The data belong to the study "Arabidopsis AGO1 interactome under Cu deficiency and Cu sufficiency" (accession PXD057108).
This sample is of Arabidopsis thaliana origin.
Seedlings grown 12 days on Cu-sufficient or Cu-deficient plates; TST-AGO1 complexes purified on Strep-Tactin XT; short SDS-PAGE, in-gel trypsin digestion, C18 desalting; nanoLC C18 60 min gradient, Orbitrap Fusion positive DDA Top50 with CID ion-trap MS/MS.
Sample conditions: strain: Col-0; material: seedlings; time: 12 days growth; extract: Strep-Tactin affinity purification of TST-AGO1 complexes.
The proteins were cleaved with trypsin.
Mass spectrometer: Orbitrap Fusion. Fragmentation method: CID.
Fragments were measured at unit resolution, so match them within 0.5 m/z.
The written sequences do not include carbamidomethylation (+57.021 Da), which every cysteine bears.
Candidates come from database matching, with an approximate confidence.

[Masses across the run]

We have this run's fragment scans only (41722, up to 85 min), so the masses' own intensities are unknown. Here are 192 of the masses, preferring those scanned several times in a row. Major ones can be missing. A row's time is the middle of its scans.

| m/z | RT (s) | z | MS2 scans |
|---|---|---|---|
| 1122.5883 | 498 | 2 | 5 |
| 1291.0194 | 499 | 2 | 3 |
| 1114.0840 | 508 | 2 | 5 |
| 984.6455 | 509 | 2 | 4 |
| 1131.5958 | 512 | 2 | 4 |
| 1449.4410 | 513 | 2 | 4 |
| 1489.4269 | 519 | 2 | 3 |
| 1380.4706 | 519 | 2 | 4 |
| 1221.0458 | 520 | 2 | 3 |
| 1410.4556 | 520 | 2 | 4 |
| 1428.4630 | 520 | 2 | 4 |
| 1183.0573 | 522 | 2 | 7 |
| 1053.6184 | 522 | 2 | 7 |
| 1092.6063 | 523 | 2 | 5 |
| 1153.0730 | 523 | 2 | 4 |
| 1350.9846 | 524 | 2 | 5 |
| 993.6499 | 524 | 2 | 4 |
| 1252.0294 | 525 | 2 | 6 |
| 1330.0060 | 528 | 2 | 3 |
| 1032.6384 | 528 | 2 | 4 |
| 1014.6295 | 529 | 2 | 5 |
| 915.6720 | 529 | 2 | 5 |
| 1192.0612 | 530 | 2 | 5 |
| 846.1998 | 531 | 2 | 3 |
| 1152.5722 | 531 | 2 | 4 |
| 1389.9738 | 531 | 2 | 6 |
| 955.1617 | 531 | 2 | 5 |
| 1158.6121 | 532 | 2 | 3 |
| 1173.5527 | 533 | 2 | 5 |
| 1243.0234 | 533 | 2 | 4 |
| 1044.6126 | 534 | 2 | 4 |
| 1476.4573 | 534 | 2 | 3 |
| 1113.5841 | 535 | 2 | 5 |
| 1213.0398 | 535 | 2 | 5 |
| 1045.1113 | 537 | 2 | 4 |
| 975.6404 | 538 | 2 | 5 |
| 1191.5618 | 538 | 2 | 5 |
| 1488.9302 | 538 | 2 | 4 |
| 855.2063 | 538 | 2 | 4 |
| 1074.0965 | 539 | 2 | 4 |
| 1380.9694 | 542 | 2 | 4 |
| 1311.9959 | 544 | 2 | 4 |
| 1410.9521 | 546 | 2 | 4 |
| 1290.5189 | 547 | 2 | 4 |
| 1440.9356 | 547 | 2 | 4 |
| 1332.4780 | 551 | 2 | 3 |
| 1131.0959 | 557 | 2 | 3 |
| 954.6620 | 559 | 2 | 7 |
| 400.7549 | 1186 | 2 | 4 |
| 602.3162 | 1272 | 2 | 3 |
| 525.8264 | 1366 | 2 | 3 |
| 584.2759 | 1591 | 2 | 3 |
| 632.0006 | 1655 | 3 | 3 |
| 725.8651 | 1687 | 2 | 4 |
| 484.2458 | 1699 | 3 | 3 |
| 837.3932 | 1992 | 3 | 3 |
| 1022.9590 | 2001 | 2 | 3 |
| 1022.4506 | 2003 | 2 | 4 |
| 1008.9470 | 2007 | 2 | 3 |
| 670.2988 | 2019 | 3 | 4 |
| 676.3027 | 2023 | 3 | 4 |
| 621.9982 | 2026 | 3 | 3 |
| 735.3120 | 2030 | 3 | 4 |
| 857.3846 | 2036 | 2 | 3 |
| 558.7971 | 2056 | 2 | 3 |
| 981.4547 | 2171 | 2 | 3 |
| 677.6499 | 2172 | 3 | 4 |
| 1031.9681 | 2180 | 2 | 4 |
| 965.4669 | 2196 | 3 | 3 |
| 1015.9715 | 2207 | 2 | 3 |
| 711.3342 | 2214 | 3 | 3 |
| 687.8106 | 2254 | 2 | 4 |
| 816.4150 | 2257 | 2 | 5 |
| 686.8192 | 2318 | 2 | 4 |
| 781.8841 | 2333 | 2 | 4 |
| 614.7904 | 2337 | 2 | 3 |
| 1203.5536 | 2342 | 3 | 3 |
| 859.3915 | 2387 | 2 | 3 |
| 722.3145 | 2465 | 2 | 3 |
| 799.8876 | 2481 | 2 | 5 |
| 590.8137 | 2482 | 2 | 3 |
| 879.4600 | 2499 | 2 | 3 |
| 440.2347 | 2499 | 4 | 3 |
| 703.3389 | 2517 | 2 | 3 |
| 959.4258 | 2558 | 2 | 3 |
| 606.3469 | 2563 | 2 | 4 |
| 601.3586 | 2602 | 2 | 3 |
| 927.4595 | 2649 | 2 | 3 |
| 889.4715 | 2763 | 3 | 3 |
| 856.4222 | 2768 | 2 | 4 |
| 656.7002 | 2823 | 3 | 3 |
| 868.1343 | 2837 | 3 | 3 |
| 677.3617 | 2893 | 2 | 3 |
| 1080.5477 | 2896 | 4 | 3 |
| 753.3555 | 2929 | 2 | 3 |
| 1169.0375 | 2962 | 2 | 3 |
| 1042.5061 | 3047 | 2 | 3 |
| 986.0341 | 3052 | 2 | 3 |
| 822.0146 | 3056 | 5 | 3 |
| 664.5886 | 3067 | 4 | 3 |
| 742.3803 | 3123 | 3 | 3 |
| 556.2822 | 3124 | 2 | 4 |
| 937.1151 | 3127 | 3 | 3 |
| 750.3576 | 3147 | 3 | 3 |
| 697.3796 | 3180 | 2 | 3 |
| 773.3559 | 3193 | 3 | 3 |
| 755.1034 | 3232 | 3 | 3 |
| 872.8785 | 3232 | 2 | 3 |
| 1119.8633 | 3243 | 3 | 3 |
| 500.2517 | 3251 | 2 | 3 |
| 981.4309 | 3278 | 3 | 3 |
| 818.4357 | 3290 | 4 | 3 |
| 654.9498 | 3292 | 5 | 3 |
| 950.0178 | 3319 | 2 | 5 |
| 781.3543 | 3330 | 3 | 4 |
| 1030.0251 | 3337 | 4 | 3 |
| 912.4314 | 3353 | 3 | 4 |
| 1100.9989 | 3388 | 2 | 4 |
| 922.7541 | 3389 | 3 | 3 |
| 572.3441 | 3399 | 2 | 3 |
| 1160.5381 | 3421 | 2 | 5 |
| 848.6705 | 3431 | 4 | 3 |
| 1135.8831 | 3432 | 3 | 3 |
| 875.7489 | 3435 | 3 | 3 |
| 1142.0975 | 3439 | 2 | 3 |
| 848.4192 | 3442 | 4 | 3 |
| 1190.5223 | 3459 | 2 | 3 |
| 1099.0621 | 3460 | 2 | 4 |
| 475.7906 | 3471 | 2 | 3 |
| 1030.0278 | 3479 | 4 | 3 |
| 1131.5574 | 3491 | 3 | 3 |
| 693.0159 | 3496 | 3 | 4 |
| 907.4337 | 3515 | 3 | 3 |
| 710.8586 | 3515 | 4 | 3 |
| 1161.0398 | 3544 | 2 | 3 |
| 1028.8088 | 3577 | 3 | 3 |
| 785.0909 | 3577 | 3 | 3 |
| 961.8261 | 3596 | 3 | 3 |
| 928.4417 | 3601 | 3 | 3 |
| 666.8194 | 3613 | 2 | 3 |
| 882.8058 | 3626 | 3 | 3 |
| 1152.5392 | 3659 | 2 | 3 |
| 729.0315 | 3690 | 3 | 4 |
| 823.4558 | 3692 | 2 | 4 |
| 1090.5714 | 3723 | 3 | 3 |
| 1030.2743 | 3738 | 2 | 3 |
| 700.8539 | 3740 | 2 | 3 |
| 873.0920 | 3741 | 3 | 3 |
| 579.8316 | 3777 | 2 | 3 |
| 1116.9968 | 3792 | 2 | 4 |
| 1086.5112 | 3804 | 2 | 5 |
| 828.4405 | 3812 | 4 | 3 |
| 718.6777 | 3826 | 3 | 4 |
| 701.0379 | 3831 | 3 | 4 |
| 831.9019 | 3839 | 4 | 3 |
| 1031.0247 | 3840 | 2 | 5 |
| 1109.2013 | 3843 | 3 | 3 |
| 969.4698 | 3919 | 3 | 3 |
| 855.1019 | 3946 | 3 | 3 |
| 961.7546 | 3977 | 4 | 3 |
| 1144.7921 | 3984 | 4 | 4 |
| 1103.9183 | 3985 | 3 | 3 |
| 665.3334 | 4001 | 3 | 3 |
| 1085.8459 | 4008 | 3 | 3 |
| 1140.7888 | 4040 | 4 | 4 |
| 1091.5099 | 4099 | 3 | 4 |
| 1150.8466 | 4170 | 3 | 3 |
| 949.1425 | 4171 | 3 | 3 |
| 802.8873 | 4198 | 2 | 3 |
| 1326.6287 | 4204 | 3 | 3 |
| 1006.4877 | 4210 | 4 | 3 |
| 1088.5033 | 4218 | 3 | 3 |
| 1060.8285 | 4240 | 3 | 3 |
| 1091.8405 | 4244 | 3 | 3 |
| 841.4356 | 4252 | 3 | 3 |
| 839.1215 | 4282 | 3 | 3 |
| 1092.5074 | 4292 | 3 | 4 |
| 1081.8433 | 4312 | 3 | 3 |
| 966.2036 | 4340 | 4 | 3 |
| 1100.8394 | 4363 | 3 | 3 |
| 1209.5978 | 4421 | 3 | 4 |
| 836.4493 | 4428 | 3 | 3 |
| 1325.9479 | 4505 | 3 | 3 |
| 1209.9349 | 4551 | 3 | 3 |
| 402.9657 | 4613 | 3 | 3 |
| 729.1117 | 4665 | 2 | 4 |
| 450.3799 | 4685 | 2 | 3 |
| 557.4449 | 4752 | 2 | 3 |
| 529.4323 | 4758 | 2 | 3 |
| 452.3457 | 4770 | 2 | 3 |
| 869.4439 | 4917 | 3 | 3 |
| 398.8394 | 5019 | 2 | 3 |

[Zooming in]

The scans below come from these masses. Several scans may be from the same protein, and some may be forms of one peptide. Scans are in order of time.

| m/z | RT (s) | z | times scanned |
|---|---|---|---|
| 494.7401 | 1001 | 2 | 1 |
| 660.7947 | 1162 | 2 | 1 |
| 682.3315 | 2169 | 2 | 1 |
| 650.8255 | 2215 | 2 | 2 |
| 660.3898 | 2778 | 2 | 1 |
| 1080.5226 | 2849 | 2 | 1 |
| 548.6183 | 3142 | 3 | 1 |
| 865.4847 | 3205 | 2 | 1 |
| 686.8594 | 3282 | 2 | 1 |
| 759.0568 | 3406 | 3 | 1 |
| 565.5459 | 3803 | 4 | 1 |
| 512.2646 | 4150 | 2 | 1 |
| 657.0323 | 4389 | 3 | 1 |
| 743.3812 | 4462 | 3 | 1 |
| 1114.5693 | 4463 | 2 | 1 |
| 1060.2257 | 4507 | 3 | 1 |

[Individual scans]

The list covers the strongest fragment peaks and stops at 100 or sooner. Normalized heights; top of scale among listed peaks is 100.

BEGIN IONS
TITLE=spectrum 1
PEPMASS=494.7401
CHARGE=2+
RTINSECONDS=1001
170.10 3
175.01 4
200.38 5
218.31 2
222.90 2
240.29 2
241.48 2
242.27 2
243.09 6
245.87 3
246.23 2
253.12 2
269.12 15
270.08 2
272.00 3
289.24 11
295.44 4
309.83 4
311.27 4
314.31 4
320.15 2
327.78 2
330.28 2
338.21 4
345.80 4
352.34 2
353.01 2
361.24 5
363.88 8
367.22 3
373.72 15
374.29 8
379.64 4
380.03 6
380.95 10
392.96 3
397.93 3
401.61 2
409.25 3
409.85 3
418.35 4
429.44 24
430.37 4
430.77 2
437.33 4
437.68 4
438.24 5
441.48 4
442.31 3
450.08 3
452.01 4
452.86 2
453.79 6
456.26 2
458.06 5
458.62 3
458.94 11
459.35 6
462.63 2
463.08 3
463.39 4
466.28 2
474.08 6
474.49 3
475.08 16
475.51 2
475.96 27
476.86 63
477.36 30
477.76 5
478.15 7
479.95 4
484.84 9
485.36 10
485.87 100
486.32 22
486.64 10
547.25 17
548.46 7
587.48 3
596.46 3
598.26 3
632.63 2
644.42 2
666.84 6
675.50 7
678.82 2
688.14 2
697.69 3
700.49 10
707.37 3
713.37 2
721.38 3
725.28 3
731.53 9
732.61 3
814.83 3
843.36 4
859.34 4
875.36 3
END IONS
Proposed sequence: (ac)-AEAKEENR [99%]
From: RNA-binding protein BRN1 (BRN1, Q8LFS6)
Marked peaks: parent-H2O²⁺ 485.87; y7-H2O²⁺ 429.44; y4 547.25; y6²⁺ 373.72; y2 289.24; b6 700.49; y5 675.50; b2 243.09; b3 314.31; y3 418.35

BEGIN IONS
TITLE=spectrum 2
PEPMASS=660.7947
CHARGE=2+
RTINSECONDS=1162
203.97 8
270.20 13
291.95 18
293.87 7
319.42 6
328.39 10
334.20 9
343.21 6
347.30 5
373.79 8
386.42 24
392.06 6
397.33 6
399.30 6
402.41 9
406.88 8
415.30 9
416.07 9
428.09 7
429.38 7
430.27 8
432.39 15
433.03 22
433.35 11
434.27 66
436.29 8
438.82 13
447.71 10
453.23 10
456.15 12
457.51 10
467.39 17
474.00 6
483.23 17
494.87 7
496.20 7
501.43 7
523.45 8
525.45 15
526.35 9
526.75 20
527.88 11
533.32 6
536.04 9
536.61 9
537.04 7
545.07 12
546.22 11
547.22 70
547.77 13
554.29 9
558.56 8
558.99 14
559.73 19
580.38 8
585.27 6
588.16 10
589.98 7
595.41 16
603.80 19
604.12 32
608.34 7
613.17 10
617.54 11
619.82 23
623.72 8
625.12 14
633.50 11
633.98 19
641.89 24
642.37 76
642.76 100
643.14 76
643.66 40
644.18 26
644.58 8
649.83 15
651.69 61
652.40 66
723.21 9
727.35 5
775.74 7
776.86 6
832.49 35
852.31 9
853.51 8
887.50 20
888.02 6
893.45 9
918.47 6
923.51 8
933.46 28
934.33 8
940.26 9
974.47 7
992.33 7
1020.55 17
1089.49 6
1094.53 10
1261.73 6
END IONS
Proposed sequence: ANDSTGNNISGDR [99%]
From: Paired amphipathic helix protein Sin3-like 3 (SNL3, O48686)
Marked peaks: b7-H2O 642.37; y5 547.22; y4 434.27; parent-H2O²⁺ 651.69; y8 832.49; y9 933.46; b9 887.50; y10 1020.55; y9²⁺ 467.39; y9 13C 934.33; b10 974.47; y3 347.30

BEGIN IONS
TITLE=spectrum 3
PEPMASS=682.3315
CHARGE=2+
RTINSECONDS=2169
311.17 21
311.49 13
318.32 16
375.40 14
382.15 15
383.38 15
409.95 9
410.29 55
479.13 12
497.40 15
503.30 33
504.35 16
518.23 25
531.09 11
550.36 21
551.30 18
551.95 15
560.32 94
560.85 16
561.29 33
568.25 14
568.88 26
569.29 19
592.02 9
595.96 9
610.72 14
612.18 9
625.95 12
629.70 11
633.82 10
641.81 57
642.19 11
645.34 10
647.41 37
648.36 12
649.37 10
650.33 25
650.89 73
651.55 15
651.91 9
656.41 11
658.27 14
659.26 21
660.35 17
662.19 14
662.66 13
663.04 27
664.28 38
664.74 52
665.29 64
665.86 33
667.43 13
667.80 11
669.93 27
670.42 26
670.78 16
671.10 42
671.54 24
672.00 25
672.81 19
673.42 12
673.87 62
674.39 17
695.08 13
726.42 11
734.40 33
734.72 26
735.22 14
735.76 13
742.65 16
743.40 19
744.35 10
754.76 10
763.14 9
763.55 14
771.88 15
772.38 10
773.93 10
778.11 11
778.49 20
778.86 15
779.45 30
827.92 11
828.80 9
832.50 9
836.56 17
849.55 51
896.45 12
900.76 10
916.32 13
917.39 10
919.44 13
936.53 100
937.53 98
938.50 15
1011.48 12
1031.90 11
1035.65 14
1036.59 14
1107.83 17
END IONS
Proposed sequence: EQAVSAMESINGK [99%]
From: RNA-binding protein BRN1 (BRN1, Q8LFS6)
Marked peaks: y9 936.53; b4-H2O 410.29; y8 849.55; y6 647.41; b3-H2O 311.17; y7 778.49; b6-NH3 569.29; y3 318.32; b6-H2O 568.25; y10 1035.65; parent-H2O²⁺ 673.42; y6 13C 648.36

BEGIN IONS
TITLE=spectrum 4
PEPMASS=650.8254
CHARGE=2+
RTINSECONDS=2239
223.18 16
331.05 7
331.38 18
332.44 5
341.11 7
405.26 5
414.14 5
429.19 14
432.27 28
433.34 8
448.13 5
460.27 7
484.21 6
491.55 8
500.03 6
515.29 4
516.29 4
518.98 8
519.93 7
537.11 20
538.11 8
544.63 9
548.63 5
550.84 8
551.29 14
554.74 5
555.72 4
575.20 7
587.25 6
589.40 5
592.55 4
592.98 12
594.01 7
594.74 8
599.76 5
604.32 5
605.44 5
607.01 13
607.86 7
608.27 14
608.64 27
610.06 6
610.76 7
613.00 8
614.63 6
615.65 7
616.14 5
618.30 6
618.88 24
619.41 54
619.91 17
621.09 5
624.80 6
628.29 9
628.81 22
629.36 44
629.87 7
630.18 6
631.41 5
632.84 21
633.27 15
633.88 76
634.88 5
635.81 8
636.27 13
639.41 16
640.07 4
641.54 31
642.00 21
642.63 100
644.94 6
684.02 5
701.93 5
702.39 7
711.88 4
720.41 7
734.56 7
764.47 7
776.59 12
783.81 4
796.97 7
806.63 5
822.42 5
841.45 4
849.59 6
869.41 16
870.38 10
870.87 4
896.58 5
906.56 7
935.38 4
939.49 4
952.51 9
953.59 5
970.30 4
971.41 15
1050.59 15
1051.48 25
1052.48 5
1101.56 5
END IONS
Proposed sequence: SIGM(ox)IDHVPGMK [90%]
From: Thiamine thiazole synthase, chloroplastic (THI1, Q38814)
Marked peaks: parent-NH3²⁺ 642.63; parent-H2O²⁺ 641.54; y4 432.27; b8 869.41; b6 633.27; b8 13C 870.38; y4 13C 433.34; b4 405.26; y8 896.58

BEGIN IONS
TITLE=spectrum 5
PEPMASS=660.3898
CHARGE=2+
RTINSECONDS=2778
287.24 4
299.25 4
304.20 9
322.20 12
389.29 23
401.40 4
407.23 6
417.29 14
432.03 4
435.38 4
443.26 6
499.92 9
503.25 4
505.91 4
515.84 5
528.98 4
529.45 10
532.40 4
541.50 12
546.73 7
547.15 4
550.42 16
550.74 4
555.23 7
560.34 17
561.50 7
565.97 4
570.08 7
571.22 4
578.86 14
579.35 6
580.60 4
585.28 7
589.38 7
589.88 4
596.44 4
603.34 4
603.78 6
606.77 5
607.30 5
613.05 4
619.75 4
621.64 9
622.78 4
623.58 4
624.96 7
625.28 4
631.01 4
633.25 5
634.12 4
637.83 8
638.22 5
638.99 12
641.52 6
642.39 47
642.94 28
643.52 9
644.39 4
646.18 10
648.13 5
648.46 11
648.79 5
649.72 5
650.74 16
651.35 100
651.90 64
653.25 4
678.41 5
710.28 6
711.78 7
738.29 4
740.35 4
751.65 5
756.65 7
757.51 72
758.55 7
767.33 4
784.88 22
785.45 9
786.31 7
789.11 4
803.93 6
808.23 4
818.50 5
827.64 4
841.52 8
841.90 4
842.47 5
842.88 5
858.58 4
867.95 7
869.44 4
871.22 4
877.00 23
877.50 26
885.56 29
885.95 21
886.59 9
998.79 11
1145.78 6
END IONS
Proposed sequence: YGTIKDLQILR [99%]
From: RNA-binding protein BRN1 (BRN1, Q8LFS6) (or a close relative)
Marked peaks: parent-H2O²⁺ 651.35; y6 757.51; y5 642.39; y7 885.56; y9²⁺ 550.42; b4-H2O 417.29; y10²⁺ 578.86; b3 322.20; y9-H2O²⁺ 541.50; y8 998.79; y4 529.45; b3-H2O 304.20; y8²⁺ 499.92; y6 13C 758.55; b10 1145.78; a4 407.23; b6 678.41; b4 435.38; y3 401.40

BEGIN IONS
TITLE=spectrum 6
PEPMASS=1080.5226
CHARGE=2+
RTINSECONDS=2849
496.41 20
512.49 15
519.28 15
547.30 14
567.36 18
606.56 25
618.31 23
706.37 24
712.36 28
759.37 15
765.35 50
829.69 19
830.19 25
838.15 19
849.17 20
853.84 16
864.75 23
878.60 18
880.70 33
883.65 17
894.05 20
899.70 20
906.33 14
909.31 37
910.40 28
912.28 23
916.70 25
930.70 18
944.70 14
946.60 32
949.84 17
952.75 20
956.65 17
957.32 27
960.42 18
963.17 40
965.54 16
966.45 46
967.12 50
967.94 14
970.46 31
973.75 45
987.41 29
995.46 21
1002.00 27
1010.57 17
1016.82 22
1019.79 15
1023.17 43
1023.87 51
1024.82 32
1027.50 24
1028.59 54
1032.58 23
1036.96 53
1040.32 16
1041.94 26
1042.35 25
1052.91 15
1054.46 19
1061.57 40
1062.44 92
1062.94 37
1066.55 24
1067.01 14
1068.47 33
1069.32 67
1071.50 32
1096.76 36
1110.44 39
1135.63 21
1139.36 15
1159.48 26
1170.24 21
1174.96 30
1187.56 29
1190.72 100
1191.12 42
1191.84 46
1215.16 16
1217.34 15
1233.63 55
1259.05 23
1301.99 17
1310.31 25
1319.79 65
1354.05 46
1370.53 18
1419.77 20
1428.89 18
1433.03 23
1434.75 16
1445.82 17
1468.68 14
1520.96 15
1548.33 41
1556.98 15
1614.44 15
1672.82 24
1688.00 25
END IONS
Proposed sequence: SYGSMDSLEPSKLFAEKDR [99%]
From: AT5G14540 protein (At5g14540, B9DHK3)
Marked peaks: y10 1190.72; y11 1319.79; y18²⁺ 1036.96; y6 765.35; parent-H2O²⁺ 1071.50; b9 970.46; y5 618.31; y12 1433.03; y7 878.60; y15²⁺ 883.65; y4 547.30

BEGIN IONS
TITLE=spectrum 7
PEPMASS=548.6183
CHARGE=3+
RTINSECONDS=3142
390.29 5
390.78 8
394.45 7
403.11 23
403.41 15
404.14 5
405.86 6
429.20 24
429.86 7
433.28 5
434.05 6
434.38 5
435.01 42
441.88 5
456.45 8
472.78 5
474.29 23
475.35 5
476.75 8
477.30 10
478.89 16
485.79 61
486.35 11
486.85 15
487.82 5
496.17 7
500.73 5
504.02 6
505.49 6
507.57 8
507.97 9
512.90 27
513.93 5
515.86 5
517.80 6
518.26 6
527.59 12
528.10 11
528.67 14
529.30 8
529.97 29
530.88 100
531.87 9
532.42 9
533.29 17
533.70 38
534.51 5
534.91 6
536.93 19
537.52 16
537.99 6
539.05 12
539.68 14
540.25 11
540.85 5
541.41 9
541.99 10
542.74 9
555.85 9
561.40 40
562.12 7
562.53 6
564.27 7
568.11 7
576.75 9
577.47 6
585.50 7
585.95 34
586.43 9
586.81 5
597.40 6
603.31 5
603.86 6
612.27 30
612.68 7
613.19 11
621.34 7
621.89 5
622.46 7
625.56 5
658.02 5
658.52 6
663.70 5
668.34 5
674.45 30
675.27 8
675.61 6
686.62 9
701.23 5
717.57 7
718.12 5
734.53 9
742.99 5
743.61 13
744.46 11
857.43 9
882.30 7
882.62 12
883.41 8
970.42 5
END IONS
Proposed sequence: DRNSPESAIISAIDR [99%]
From: AT5G14540 protein (At5g14540, B9DHK3)
Marked peaks: b9²⁺ 485.79; y5 561.40; b11²⁺ 585.95; y6 674.45; b8²⁺ 429.20; y4 474.29; y3 403.41; b8 857.43; y6 13C 675.27; y4 13C 475.35

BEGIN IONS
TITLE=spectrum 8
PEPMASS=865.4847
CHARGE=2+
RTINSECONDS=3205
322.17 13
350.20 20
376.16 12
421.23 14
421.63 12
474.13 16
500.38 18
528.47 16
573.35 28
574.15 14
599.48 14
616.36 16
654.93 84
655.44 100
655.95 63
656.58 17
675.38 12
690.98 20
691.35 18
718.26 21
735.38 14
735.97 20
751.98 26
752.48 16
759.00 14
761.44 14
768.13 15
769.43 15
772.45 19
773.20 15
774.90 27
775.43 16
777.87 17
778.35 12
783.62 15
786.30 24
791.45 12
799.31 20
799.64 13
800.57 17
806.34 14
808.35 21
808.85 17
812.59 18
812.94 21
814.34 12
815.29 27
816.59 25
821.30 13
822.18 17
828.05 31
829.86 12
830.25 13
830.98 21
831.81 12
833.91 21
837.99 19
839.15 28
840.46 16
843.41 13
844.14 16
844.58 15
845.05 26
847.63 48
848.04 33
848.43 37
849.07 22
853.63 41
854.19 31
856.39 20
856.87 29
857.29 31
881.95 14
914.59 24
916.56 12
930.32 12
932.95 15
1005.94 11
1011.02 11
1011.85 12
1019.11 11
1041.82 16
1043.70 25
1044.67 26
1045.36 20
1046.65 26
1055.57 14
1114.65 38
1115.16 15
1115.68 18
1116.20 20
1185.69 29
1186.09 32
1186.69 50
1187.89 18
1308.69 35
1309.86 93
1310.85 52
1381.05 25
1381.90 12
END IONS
Proposed sequence: LFNAVAAEDLIVKGNR [90%]
From: Thiamine thiazole synthase, chloroplastic (THI1, Q38814)
Marked peaks: y10 1114.65; y11 1185.69; y5 573.35; y9 1043.70; y8 914.59; b6 616.36; y5 13C 574.15; y7 799.64

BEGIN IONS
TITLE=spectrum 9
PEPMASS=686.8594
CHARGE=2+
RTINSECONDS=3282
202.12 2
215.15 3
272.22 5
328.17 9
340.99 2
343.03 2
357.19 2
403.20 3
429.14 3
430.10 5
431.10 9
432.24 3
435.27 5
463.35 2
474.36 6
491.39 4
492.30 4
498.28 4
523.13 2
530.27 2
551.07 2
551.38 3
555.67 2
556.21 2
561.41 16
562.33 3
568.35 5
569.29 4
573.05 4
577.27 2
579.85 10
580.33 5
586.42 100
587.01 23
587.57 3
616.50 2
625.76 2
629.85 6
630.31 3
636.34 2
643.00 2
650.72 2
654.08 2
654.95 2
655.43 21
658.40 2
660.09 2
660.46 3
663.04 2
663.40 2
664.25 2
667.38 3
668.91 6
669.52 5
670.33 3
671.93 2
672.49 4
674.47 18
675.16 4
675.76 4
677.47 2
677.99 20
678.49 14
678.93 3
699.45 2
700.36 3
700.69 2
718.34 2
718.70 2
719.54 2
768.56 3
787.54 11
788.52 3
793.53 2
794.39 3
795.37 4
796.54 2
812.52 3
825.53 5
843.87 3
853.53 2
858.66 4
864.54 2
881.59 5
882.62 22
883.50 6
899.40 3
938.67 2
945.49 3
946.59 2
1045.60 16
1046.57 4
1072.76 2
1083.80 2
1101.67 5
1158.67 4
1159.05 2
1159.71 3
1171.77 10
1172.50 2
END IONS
Relative to scan 7, the neutral mass is about 271.13 Da lighter. Recurring here: scan 7's y4, y5 and y6.
Proposed sequence: NSPESAIISAIDR [99%]
From: AT5G14540 protein (At5g14540, B9DHK3)
Marked peaks: b6 or y11²⁺ 586.42; b9-NH3 882.62; parent-H2O²⁺ 677.99; y6 674.47; y5 561.41; y7 787.54; y11 1171.77; y4 474.36; b9-NH3 13C 883.50; b6-H2O 568.35; y2-H2O 272.22; b9-H2O 881.59; b5-NH3 498.28; y8 858.66; b8 812.52; y5 13C 562.33; y7 13C 788.52; b11 1083.80; b7 699.45

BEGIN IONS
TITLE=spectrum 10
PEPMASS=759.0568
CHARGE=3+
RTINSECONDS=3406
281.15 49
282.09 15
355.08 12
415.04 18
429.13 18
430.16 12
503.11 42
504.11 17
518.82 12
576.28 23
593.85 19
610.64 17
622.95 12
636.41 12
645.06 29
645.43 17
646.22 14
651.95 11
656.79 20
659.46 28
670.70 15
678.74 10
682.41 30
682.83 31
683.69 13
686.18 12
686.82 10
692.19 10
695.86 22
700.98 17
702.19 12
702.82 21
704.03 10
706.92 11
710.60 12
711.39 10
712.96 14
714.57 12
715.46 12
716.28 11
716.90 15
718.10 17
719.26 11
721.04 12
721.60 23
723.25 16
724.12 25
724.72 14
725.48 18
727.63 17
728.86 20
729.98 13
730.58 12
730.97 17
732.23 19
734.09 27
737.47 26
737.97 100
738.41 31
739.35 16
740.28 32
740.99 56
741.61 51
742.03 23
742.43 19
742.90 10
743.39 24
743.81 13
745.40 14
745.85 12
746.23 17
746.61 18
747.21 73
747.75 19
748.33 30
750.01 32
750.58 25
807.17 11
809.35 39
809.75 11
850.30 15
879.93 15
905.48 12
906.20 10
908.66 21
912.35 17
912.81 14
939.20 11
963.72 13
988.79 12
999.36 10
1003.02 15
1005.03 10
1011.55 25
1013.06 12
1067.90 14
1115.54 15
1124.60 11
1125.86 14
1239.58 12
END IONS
Proposed sequence: SGNRAPVDDVIDKVVSM(ox)GFPR [90%]
From: AT5G14540 protein (At5g14540, B9DHK3)
Marked peaks: y7 809.35; y13²⁺ 740.28; y12²⁺ 682.83; b14²⁺ 734.09; b10 1011.55; y10²⁺ 576.28; y8 908.66; b9 912.35; b12 1239.58; b11 1124.60

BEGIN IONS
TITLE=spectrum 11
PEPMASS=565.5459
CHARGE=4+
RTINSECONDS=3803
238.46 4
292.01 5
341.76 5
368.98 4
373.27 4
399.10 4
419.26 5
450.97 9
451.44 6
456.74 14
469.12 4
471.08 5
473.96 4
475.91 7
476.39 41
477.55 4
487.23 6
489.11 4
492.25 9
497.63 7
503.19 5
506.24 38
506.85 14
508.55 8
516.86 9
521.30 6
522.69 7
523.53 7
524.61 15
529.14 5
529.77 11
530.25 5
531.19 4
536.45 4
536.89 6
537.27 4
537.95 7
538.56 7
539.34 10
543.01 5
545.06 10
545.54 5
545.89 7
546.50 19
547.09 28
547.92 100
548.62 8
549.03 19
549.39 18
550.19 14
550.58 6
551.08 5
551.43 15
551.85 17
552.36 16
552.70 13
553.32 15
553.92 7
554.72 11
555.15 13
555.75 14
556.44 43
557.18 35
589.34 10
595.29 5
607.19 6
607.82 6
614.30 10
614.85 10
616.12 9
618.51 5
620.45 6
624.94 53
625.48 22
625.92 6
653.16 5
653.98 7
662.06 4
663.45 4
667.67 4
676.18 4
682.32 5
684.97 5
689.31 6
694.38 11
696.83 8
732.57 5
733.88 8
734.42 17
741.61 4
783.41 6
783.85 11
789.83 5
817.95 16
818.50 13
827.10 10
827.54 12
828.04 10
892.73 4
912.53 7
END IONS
Proposed sequence: SGNRAPVDDVIDKVVSMGFPR [99%]
From: AT5G14540 protein (At5g14540, B9DHK3)
Marked peaks: y11²⁺ 624.94; y4 476.39; b10²⁺ 506.24; b16³⁺ 551.85; b16-H2O²⁺ 817.95; b9²⁺ or b13³⁺ 456.74; y6 694.38; b15²⁺ 783.85; b16²⁺ 827.10; y3 419.26; b7 682.32; y4 13C 477.55

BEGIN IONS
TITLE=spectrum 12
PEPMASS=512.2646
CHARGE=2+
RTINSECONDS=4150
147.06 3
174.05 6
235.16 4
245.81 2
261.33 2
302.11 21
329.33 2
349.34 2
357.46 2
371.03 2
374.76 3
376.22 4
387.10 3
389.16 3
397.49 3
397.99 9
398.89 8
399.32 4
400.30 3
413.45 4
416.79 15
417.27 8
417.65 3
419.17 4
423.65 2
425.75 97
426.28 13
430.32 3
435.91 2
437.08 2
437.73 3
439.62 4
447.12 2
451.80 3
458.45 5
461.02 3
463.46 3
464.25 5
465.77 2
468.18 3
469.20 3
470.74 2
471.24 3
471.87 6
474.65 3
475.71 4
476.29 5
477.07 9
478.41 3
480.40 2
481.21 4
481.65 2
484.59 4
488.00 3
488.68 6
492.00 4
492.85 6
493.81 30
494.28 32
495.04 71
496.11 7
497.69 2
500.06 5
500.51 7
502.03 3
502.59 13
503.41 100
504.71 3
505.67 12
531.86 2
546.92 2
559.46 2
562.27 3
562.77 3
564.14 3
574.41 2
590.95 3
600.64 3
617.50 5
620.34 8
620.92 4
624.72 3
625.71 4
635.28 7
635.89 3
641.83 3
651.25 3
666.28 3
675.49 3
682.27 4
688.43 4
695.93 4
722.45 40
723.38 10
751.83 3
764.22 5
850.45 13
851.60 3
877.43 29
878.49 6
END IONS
Proposed sequence: (ac)-MQSFDLIK [99%]
From: AT5G14540 protein (At5g14540, B9DHK3)
Marked peaks: parent-H2O²⁺ 503.41; y7²⁺ 425.75; y6 722.45; b7 877.43; b2 302.11; y7-H2O²⁺ 416.79; y7 850.45; y6 13C 723.38; b7 13C 878.49; b1 174.05; b5 651.25; y7 13C 851.60; y1 147.06; y4-NH3 471.24; b3 389.16

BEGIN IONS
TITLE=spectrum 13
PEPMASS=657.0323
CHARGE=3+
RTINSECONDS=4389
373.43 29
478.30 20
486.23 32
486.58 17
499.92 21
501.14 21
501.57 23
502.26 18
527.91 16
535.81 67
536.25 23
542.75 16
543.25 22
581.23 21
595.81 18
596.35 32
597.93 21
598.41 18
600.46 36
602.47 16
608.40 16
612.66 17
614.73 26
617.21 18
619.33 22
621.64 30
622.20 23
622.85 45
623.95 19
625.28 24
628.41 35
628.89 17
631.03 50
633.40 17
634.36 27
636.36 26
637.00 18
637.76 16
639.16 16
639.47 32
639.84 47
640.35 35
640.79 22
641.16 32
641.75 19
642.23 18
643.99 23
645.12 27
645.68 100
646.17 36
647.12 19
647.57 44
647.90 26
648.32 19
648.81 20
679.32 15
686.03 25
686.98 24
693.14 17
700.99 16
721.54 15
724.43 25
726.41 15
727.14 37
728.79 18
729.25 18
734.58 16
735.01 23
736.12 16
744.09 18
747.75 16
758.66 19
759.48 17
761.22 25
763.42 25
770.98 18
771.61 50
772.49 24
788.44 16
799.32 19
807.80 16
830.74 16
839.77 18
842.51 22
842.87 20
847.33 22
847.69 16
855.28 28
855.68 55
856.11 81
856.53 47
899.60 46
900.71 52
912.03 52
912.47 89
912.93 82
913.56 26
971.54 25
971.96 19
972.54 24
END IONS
Proposed sequence: QLENIMLEVQNGVQLLK [99%]
From: AT5G14540 protein (At5g14540, B9DHK3)
Marked peaks: b9²⁺ 535.81; b15²⁺ 855.68; b16²⁺ 912.03; y7 771.61; y8 899.60; y5 600.46; b8²⁺ 486.23; y6-H2O 639.47; y3 373.43; b8 971.54; y7 13C 772.49; b7 842.51; y9²⁺ 499.92; b5 598.41

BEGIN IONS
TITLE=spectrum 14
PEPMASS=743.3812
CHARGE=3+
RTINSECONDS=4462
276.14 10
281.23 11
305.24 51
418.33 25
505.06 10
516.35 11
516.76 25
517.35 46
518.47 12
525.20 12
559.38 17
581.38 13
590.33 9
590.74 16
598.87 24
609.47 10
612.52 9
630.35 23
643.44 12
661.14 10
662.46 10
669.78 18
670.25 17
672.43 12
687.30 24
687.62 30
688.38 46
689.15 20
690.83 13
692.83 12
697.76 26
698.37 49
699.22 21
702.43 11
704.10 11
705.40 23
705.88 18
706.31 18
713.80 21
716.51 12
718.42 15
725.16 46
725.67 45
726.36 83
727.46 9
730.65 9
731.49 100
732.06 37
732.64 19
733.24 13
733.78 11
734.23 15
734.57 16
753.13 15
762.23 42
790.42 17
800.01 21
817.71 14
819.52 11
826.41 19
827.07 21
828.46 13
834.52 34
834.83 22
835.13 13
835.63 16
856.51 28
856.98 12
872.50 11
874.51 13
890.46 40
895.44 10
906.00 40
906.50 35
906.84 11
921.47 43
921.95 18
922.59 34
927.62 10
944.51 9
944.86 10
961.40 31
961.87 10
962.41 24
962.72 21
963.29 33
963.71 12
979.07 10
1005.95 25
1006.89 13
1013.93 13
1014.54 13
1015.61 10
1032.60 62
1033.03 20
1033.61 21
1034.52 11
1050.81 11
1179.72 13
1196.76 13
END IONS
Proposed sequence: EFGDQELAAAFQSFGIVLSAK [99%]
From: RNA-binding protein BRN1 (BRN1, Q8LFS6)
Marked peaks: b10 or b20-H2O²⁺ 1032.60; y3 305.24; y5 517.35; y9 921.47; y15²⁺ 762.23; b8 890.46; b17²⁺ 906.00; y8 834.52; b9 961.40; y7 687.62; b16²⁺ 856.51; y4 418.33; y11²⁺ 598.87; y14²⁺ 705.40; b15²⁺ 800.01; b18²⁺ 962.72; y16²⁺ 826.41; b10-H2O 1014.54; y11 1196.76; y11-NH3 or b11 1179.72; y5 13C 518.47; b10-H2O 13C 1015.61

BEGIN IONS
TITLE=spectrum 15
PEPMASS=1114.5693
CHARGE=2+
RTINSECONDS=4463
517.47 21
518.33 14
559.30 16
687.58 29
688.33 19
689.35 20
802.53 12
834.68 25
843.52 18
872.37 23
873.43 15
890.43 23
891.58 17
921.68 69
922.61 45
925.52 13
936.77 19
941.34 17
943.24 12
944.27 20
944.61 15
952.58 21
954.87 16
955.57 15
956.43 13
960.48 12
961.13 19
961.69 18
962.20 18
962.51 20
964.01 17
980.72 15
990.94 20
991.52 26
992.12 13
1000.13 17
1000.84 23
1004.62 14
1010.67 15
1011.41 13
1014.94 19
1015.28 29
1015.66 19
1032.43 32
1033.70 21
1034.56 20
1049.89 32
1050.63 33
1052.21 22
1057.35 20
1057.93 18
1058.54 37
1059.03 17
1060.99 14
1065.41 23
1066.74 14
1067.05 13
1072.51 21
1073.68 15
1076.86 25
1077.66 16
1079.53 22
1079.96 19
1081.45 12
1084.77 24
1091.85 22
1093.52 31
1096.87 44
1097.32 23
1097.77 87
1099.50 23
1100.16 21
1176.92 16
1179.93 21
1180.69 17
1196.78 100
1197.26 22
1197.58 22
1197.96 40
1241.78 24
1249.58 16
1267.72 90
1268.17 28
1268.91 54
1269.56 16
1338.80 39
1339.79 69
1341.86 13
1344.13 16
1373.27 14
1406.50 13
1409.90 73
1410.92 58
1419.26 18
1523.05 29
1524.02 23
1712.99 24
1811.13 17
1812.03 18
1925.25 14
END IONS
Same neutral mass as scan 14, at another charge and at about the same time. Recurring here: that scan's b8, b9, y5, y7, y8, y9 and y11.
Proposed sequence: EFGDQELAAAFQSFGIVLSAK [99%]
From: RNA-binding protein BRN1 (BRN1, Q8LFS6)
Marked peaks: y11 1196.78; y12 1267.72; y14 1409.90; y9 921.68; y14 13C 1410.92; y9 13C 922.61; y13 1338.80; b10 1032.43; y10 1049.89; y15 1523.05; y7 687.58; y8 834.68; b8-H2O 872.37; y15 13C 1524.02; b8 890.43; y5 517.47; b6-NH3 689.35; b10-NH3 1015.66; b9 961.69; b17 13C 1812.03; b17 1811.13; b5-H2O 559.30; b9-NH3 944.61; b7-NH3 802.53

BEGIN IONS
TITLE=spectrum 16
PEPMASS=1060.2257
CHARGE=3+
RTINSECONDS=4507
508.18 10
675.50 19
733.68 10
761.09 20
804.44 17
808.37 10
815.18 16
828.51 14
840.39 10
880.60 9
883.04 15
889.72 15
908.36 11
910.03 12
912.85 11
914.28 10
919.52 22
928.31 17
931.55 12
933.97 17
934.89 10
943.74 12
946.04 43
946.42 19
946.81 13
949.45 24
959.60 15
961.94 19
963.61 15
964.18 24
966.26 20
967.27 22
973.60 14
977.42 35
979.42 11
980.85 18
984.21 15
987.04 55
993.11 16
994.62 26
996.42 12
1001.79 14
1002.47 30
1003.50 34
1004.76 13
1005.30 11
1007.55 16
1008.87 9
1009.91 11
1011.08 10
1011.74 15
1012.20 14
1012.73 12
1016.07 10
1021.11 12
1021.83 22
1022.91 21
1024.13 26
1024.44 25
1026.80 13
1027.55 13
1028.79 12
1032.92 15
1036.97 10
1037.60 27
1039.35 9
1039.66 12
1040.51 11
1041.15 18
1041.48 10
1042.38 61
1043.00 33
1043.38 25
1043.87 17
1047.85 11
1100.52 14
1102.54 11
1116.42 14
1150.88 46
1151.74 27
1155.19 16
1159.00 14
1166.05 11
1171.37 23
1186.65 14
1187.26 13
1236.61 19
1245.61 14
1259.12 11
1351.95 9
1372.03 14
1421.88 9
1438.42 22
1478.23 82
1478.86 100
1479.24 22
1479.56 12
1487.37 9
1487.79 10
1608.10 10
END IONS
Proposed sequence: ALGLPN(deam)AIDGTLVGNLSPELVLAAADSAETVDA [35%] or ALGLPNAIDGTLVGNLSPELVLAAADSAETVDA at M+1 [15%]
A deamidated peptide is hard to tell from a heavier isotope of the unmodified one.
From: Thiamine thiazole synthase, chloroplastic (THI1, Q38814), if the peptide is right
Marked peaks (top candidate): b31-H2O²⁺ 1478.86; b24²⁺ 1150.88; b11 1024.44; y10 949.45; b30²⁺ 1438.42; b16²⁺ 761.09; b13 1236.61; b17²⁺ 804.44; b25²⁺ 1186.65; b31²⁺ 1487.79

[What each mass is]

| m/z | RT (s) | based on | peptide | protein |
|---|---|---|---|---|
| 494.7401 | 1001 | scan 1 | (ac)-AEAKEENR | BRN1 |
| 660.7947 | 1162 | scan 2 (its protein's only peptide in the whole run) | ANDSTGNNISGDR | SNL3 (rests on one peptide) |
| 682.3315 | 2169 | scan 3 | EQAVSAMESINGK | BRN1 |
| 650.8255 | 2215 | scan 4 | SIGM(ox)IDHVPGMK | THI1 |
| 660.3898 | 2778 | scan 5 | YGTIKDLQILR | BRN1 (or a close relative) |
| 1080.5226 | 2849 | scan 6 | SYGSMDSLEPSKLFAEKDR | AT5G14540 protein (B9DHK3) |
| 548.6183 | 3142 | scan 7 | DRNSPESAIISAIDR | AT5G14540 protein (B9DHK3) |
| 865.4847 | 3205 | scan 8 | LFNAVAAEDLIVKGNR | THI1 |
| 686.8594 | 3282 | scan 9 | NSPESAIISAIDR | AT5G14540 protein (B9DHK3) |
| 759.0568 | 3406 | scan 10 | SGNRAPVDDVIDKVVSM(ox)GFPR | AT5G14540 protein (B9DHK3) |
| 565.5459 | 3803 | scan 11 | SGNRAPVDDVIDKVVSMGFPR | AT5G14540 protein (B9DHK3) |
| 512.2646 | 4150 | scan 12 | (ac)-MQSFDLIK | AT5G14540 protein (B9DHK3) |
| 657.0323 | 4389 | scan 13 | QLENIMLEVQNGVQLLK | AT5G14540 protein (B9DHK3) |
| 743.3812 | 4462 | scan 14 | EFGDQELAAAFQSFGIVLSAK | BRN1 |
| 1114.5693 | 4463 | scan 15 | EFGDQELAAAFQSFGIVLSAK | BRN1 |
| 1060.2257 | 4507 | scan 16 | ALGLPN(deam)AIDGTLVGNLSPELVLAAADSAETVDA (only a guess) | THI1, if the peptide is right |

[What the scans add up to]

- Scans 1, 3, 5, 14 and 15: 4 peptides of RNA-binding protein BRN1 (BRN1, Q8LFS6). These scans cover residues 2-9, 129-139, 157-169 and 359-379 of its 441 residues. 1 of the peptides could also come from a close relative.
- Scans 4 and 8: 2 peptides of Thiamine thiazole synthase, chloroplastic (THI1, Q38814). These scans cover residues 181-196 and 247-258 of its 349 residues. Scan 16 may belong here too.
- Scans 6, 7, 9, 10, 11, 12 and 13: 6 peptides of AT5G14540 protein (At5g14540, B9DHK3). These scans cover residues 1-8, 101-132, 186-202 and 477-497 of its 547 residues.